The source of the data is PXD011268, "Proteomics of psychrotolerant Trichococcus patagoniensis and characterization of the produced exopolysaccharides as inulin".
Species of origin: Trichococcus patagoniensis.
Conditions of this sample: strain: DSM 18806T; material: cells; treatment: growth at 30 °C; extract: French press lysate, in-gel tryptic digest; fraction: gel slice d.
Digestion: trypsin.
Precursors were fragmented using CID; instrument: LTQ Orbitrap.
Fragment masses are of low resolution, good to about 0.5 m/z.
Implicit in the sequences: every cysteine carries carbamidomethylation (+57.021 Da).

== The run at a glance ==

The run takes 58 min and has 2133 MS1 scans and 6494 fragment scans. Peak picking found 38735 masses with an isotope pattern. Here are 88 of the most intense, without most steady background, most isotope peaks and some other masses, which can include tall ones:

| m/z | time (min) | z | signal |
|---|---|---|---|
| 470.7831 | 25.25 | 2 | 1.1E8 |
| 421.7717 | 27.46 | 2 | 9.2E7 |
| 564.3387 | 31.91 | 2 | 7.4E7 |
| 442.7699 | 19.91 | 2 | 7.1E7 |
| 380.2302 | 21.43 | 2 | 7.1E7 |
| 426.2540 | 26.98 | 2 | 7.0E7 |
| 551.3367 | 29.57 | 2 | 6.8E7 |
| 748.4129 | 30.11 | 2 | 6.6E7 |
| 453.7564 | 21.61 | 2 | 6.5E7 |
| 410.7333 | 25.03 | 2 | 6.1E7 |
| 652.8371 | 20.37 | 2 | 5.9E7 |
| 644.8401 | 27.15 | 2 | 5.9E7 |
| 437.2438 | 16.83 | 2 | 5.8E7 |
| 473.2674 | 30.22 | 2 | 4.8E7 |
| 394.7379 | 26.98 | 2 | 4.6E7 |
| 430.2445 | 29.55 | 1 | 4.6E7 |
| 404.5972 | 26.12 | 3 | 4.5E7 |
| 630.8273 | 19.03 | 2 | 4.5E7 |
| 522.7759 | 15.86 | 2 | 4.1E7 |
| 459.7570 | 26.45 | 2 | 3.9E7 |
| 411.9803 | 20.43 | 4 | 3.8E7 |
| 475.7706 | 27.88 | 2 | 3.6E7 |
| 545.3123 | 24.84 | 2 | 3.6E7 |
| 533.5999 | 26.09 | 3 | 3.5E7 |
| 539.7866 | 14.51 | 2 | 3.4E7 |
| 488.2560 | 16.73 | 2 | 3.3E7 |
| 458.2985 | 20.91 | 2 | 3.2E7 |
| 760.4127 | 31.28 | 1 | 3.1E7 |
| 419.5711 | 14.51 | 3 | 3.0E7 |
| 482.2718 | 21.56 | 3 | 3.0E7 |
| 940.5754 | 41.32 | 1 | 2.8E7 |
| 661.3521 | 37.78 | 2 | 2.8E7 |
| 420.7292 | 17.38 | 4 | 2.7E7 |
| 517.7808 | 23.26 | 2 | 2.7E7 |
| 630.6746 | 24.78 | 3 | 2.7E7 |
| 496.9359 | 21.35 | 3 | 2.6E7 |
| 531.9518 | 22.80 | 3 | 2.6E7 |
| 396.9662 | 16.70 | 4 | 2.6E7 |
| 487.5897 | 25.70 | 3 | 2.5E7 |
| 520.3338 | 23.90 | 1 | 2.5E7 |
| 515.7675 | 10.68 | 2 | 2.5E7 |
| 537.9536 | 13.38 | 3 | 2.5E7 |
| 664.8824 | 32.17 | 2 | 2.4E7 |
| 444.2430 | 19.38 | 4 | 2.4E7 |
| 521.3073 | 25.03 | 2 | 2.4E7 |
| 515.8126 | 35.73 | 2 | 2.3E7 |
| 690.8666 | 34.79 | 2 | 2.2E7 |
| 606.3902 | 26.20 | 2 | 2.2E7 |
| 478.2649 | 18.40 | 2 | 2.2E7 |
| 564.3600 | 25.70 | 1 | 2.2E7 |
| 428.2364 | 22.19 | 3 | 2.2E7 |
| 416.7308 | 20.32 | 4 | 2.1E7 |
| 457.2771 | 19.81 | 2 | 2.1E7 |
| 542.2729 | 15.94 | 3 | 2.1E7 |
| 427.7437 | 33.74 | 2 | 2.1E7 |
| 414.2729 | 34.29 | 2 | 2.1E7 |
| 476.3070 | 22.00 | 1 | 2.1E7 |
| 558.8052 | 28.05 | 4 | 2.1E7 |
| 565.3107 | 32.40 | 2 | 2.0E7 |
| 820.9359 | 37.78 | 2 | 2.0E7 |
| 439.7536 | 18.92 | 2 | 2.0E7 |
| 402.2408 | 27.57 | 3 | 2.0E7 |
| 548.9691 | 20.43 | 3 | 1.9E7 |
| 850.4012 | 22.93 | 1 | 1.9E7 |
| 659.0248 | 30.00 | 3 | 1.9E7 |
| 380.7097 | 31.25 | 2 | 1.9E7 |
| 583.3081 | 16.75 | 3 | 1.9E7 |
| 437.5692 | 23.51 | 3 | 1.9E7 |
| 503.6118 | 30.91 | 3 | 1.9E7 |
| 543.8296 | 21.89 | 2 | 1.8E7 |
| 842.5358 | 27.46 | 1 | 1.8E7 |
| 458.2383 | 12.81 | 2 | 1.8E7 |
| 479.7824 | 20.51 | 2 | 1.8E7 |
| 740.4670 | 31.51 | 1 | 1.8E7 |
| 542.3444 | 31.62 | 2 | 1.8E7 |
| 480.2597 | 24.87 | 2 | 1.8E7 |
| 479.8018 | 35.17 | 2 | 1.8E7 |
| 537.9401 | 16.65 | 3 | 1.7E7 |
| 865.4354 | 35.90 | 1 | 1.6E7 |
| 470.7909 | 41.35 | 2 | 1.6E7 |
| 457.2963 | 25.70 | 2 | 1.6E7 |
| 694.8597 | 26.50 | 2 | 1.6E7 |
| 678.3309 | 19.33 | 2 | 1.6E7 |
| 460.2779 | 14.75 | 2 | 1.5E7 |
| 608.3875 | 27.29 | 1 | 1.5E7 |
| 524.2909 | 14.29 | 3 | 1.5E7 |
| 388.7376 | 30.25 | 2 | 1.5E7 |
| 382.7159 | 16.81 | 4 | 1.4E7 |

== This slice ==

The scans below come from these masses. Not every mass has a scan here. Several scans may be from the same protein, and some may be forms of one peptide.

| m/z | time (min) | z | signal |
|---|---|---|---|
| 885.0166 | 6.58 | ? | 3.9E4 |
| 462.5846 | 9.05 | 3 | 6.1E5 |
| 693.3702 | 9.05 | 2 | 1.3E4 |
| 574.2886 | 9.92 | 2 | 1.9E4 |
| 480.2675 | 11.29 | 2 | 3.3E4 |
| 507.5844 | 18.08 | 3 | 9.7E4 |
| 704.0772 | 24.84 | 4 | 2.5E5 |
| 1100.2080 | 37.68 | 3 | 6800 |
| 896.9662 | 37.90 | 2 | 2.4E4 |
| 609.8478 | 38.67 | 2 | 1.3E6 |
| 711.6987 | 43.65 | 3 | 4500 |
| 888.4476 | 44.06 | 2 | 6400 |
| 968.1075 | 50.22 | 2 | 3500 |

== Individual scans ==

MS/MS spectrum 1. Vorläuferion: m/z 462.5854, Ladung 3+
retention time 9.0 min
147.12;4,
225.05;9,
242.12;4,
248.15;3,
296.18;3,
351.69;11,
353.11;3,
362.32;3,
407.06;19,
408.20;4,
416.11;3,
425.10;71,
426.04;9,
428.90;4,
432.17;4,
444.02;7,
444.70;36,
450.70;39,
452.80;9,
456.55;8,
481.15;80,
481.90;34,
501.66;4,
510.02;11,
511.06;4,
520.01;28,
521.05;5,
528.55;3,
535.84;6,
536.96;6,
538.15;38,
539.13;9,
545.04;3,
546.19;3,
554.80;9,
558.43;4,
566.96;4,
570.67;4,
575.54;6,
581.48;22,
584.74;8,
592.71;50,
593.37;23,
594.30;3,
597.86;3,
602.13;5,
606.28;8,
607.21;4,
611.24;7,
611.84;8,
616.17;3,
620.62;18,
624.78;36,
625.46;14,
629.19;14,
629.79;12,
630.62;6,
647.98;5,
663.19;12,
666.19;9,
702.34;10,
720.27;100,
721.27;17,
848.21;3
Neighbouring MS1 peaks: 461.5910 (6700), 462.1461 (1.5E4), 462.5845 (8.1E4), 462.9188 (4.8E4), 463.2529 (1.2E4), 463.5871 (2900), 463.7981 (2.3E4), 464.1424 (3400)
Assigned peaks: 147.12 y1 +K; 606.28 y6; 663.19 y7 +G; 720.27 y8 +G; 481.15 y10^2 +IK; 581.48 y12^2 +AE; 624.78 y13^2 +S; 225.05 b2 +HS; 296.18 b3 +A; 425.10 b4 +E; 538.15 b5 +I; 666.19 b6 +K; 362.32 b7^2 +G; 584.74 b12^2; 620.62 b13^2 +A; 351.69 y8-18^2; 407.06 b4-18; 456.55 precursor-18^3; 408.20 b4-18+i; 426.04 b4+i; 539.13 b5+i; 607.21 y6+i; 721.27 y8+i
First choice: HSAEIKGGTSSIAK
Est. probability: 99%
Protein: 1-acyl-sn-glycerol-3-phosphate acyltransferase (C8U37_10917, A0A2T5IKB8)

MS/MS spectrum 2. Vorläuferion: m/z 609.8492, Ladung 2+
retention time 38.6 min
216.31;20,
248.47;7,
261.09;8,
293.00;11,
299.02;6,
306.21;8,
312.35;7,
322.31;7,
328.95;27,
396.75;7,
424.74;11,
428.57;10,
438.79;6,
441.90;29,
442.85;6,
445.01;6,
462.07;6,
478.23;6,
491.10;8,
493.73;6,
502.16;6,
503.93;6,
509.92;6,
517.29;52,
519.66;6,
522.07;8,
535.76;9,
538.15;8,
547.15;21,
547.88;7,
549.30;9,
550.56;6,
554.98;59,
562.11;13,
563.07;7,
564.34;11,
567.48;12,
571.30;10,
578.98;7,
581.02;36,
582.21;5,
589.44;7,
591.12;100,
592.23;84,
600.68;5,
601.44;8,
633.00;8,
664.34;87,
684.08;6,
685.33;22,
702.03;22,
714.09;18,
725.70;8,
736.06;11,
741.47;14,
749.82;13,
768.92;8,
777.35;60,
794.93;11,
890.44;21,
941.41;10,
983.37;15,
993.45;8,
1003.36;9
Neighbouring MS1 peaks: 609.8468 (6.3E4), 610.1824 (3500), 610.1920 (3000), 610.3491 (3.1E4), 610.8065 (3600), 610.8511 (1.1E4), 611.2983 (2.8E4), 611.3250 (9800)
Assigned peaks: 517.29 y5; 664.34 y6 +F; 777.35 y7 +I; 890.44 y8 +L; 1003.36 y9 +L; 328.95 b3 +TNL; 538.15 b5-17; 685.33 b6-17
First choice: TNLLIFPTGSR
Est. probability: 99%
Protein: 1-acyl-sn-glycerol-3-phosphate acyltransferase (C8U37_10917, A0A2T5IKB8)

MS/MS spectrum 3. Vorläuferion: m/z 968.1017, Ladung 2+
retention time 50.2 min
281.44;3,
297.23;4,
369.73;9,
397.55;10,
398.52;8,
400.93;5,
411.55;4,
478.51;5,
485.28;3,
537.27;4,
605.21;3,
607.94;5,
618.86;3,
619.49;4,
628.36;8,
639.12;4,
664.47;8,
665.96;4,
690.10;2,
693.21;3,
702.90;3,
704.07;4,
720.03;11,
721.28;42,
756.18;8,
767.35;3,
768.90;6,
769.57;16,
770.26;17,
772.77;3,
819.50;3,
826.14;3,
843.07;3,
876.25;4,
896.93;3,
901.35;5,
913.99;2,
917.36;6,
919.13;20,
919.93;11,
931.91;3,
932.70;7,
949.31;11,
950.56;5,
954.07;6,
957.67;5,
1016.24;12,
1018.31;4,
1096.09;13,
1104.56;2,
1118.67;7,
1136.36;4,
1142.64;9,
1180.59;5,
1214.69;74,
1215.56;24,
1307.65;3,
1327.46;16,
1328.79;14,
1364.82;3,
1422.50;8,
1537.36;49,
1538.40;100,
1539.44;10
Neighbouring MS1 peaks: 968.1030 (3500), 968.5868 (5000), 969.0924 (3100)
Assigned peaks: 628.36 y6; 756.18 y7 +Q; 919.13 y8 +Y; 1214.69 y11 +PVV; 607.94 y11^2; 1327.46 y12 +L; 664.47 y12^2; 769.57 y14^2 +PI; 721.28 b7; 917.36 b9 +PV; 1307.65 b12 +VYQ; 1364.82 b13 +G; 901.35 y8-18; 919.93 y8+i; 1215.56 y11+i
First choice: LANVPILPVVYQGPLTLK
Est. probability: 90%
Protein: 1-acyl-sn-glycerol-3-phosphate acyltransferase (C8U37_10917, A0A2T5IKB8)

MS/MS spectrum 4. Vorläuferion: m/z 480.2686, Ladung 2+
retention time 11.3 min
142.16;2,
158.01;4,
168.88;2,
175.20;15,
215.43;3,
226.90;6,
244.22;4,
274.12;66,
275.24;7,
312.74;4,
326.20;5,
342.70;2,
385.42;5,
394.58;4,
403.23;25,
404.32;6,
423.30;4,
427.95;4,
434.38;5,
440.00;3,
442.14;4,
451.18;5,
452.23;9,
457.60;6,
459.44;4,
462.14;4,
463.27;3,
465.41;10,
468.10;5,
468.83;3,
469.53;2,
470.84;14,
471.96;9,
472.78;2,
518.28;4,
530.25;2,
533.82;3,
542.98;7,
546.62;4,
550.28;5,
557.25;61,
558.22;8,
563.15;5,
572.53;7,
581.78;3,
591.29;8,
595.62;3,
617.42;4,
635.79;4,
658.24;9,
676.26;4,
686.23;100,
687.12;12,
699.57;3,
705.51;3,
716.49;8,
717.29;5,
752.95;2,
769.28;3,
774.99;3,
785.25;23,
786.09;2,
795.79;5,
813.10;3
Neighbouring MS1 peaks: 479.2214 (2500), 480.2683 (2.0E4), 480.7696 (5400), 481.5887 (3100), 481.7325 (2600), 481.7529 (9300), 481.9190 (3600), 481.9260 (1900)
Assigned peaks: 175.20 y1 +R; 274.12 y2 +V; 403.23 y3 +E; 518.28 y4 +D; 617.42 y5 +V; 716.49 y6 +V; 244.22 b2 +SR; 442.14 b4 +VV; 557.25 b5 +D; 686.23 b6 +E; 785.25 b7 +V; 158.01 y1-17; 326.20 b3-17; 658.24 a6; 404.32 y3+i; 558.22 b5+i; 687.12 b6+i; 717.29 y6+i; 786.09 b7+i
First choice: SRVVDEVR
Est. probability: 99%
Protein: Ribosome maturation factor RimP (rimP, A0A2T5IKB1)

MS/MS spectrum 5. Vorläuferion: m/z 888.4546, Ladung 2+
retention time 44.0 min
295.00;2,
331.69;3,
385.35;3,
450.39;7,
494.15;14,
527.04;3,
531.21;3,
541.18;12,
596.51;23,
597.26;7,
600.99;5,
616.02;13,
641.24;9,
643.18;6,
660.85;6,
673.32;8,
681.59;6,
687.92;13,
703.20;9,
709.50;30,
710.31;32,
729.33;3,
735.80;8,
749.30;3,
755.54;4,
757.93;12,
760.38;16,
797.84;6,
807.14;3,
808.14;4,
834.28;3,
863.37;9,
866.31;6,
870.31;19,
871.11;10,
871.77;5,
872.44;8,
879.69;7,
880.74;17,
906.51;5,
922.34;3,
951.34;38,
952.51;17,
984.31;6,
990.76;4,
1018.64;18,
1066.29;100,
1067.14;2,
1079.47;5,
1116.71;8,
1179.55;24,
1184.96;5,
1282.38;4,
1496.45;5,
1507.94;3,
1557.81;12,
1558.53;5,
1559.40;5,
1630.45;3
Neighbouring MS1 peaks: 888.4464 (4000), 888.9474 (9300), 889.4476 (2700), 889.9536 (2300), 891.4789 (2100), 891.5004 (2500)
Assigned peaks: 494.15 y4; 951.34 y8; 1066.29 y9 +D; 1179.55 y10 +I; 597.26 b5; 710.31 b6 +I; 922.34 b8 +DP; 1282.38 b11 +NFV; 1558.53 b13 +YI; 807.14 b7-18; 808.14 b7-17; 952.51 y8+i; 1067.14 y9+i; 1559.40 b13+i
First choice: [-17.0265]-QLDQEIDPNFVYIAK
Est. probability: 99%
Protein: 1-acyl-sn-glycerol-3-phosphate acyltransferase (C8U37_10917, A0A2T5IKB8)

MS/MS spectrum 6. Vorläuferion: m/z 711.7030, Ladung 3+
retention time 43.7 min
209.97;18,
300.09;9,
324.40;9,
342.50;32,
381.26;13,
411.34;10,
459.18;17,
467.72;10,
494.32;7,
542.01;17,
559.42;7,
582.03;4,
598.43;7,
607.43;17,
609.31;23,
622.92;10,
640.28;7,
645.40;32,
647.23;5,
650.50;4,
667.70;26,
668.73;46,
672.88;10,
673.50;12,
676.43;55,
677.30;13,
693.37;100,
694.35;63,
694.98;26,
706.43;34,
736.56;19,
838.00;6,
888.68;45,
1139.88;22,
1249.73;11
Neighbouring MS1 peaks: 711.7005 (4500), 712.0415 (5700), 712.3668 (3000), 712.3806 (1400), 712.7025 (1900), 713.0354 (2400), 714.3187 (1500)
Assigned peaks: no assignments
First choice: no confident match

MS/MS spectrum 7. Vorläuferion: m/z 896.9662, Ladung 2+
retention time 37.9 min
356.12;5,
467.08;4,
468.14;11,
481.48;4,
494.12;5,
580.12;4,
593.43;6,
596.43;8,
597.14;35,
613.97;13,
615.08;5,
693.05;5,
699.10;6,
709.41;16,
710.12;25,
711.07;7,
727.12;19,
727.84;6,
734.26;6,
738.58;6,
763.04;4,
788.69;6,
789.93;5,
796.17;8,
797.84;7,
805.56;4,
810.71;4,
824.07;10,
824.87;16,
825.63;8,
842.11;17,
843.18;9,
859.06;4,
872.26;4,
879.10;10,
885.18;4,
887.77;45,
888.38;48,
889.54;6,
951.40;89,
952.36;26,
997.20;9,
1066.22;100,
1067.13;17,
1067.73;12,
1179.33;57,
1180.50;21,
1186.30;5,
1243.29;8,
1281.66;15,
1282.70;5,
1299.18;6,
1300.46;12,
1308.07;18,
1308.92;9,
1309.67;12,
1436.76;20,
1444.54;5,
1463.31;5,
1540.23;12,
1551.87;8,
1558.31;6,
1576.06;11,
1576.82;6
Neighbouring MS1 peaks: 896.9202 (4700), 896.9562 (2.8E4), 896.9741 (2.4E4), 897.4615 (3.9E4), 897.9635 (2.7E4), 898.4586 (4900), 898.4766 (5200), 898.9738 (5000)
Relative to scan 5, the neutral mass is about 17.02 Da heavier. Shared peaks include scan 5's y4, y8, y9 and y10. Moved by the same mass: that scan's b5 to 613.97, b6 to 727.12.
Assigned peaks: 494.12 y4; 951.40 y8; 1066.22 y9 +D; 1179.33 y10 +I; 1436.76 y12 +QE; 613.97 b5; 727.12 b6 +I; 842.11 b7 +D; 467.08 b4-18; 468.14 b4-17; 597.14 b5-17; 710.12 b6-17; 824.07 b7-18; 1444.54 b12-18; 699.10 a6; 887.77 precursor-18^2; 615.08 b5+i; 711.07 b6-17+i; 843.18 b7+i; 952.36 y8+i; 1067.13 y9+i; 1180.50 y10+i
First choice: QLDQEIDPNFVYIAK
Est. probability: 99%
Protein: 1-acyl-sn-glycerol-3-phosphate acyltransferase (C8U37_10917, A0A2T5IKB8)

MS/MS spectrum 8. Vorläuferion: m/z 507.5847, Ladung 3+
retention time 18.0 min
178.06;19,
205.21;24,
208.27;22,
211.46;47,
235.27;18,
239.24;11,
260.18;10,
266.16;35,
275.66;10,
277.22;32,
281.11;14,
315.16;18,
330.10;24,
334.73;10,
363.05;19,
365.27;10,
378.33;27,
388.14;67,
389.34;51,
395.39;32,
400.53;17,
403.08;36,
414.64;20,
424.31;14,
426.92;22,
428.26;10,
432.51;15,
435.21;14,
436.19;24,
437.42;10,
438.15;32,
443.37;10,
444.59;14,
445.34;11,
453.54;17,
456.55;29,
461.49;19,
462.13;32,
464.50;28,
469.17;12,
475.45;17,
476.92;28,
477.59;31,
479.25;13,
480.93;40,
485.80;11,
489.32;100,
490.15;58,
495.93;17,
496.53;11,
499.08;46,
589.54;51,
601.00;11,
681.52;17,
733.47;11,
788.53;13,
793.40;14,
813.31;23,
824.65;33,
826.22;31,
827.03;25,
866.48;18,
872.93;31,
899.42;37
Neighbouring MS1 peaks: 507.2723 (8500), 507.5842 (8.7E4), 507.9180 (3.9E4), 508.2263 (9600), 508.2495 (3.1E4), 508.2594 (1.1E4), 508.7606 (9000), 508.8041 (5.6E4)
Assigned peaks: no assignments
First choice: unassigned

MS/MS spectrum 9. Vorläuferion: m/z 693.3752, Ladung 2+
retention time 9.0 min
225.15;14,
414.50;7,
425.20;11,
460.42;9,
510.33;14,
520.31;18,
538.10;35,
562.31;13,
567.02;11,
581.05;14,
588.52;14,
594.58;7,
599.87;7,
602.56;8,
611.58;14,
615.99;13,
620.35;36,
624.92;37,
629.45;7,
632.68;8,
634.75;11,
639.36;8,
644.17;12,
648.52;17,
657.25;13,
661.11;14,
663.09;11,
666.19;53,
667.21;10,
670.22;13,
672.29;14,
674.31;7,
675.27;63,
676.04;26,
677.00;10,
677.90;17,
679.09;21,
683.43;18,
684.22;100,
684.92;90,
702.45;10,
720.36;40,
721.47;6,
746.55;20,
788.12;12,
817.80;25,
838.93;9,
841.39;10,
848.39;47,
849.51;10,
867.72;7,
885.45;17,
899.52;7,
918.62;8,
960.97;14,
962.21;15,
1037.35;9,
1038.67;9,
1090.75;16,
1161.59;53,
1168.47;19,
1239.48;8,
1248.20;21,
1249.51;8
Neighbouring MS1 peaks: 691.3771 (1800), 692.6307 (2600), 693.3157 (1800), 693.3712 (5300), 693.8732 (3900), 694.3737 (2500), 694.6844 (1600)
The same neutral mass as scan 1, in a different charge state and at about the same time. Shared peaks include that scan's b2, b4, b5, b6, b13^2, y7, y8 and y13^2.
Assigned peaks: 663.09 y7; 720.36 y8 +G; 848.39 y9 +K; 1090.75 y11 +EI; 1161.59 y12 +A; 624.92 y13^2 +S; 225.15 b2 +HS; 425.20 b4 +AE; 538.10 b5 +I; 666.19 b6 +K; 1168.47 b12; 1239.48 b13 +A; 620.35 b13^2; 1037.35 b11-18; 684.22 precursor-18^2; 667.21 b6+i; 721.47 y8+i; 849.51 y9+i
First choice: HSAEIKGGTSSIAK
Est. probability: 99%
Protein: 1-acyl-sn-glycerol-3-phosphate acyltransferase (C8U37_10917, A0A2T5IKB8)

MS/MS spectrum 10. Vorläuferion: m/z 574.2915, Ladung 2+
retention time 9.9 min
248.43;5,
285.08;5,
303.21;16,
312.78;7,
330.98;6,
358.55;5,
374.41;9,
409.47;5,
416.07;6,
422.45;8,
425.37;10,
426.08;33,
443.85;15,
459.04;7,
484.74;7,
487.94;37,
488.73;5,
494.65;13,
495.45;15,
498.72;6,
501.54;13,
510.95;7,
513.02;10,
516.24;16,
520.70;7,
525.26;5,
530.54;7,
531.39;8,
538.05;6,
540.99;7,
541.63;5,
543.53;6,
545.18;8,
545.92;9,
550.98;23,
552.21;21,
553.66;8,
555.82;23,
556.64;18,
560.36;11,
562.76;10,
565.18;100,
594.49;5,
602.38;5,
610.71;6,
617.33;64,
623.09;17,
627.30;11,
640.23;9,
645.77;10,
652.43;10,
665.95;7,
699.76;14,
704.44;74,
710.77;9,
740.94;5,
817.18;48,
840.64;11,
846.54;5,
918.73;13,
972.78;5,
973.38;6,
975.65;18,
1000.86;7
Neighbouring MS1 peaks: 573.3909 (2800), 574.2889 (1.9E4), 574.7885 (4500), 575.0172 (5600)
Assigned peaks: 303.21 y2 +QR; 374.41 y3 +A; 560.36 y5 +GE; 617.33 y6 +G; 704.44 y7 +S; 817.18 y8 +L; 409.47 y8^2; 918.73 y9 +T; 975.65 y10 +G; 531.39 b6; 973.38 b11; 627.30 b8-18; 565.18 precursor-18^2
First choice: TAGTLSGGEAQR
Est. probability: 99%
Protein: UvrABC system protein A (uvrA, A0A2T5IMH8)

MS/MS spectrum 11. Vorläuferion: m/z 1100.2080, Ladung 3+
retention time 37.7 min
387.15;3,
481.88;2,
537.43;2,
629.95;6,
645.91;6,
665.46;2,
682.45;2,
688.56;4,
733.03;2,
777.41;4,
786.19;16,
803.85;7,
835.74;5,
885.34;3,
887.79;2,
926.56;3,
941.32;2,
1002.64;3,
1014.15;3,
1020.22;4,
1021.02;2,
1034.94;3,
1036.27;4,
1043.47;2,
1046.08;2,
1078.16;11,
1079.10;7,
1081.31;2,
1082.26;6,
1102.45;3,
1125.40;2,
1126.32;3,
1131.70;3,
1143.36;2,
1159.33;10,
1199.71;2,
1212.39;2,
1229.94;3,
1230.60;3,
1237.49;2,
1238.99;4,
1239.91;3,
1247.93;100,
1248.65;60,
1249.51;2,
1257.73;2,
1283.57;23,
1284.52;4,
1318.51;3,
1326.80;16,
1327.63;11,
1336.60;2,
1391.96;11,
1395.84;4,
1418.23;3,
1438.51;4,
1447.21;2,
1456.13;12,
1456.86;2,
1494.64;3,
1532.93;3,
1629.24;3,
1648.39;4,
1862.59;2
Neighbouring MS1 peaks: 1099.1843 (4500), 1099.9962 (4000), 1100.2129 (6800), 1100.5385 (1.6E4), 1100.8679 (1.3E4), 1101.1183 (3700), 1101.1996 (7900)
Assigned peaks: 1159.33 y10; 835.74 y15^2; 885.34 y16^2 +V; 1034.94 y19^2 +GNQ; 1078.16 y20^2 +S; 1247.93 y23^2 +PEI; 1283.57 y24^2 +A; 1326.80 y25^2 +S; 1391.96 y26^2 +E; 1456.13 y27^2 +E; 645.91 b5; 733.03 b6 +S; 1143.36 b10; 1532.93 b28^2; 786.19 b7-18
First choice: CVQEESAPEISGNQVDLLAVPLDKQDNDSK
Est. probability: 99%
Protein: UPF0251 protein C8U37_10850 (C8U37_10850, A0A2T5IL03)

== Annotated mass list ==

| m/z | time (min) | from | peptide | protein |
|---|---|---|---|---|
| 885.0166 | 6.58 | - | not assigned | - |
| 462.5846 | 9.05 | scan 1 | HSAEIKGGTSSIAK | 1-acyl-sn-glycerol-3-phosphate acyltransferase (A0A2T5IKB8) |
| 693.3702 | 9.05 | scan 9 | HSAEIKGGTSSIAK | 1-acyl-sn-glycerol-3-phosphate acyltransferase (A0A2T5IKB8) |
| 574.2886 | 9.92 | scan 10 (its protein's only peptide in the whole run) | TAGTLSGGEAQR | uvrA (rests on one peptide) |
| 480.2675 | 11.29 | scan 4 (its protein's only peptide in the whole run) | SRVVDEVR | rimP (rests on one peptide) |
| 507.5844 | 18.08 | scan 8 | not assigned | - |
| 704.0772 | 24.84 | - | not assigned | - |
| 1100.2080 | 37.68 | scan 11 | CVQEESAPEISGNQVDLLAVPLDKQDNDSK | UPF0251 protein C8U37_10850 (A0A2T5IL03) |
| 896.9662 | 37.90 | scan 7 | QLDQEIDPNFVYIAK | 1-acyl-sn-glycerol-3-phosphate acyltransferase (A0A2T5IKB8) |
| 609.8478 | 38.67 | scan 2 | TNLLIFPTGSR | 1-acyl-sn-glycerol-3-phosphate acyltransferase (A0A2T5IKB8) |
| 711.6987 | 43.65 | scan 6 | not assigned | - |
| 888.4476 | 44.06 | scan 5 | [-17.0265]-QLDQEIDPNFVYIAK | 1-acyl-sn-glycerol-3-phosphate acyltransferase (A0A2T5IKB8) |
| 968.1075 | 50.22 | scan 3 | LANVPILPVVYQGPLTLK | 1-acyl-sn-glycerol-3-phosphate acyltransferase (A0A2T5IKB8) |

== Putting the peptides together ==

- Scans 1, 2, 3, 5, 7 and 9: 4 peptides of 1-acyl-sn-glycerol-3-phosphate acyltransferase (C8U37_10917, A0A2T5IKB8). These scans cover residues 107-149 and 191-205 of its 205 residues.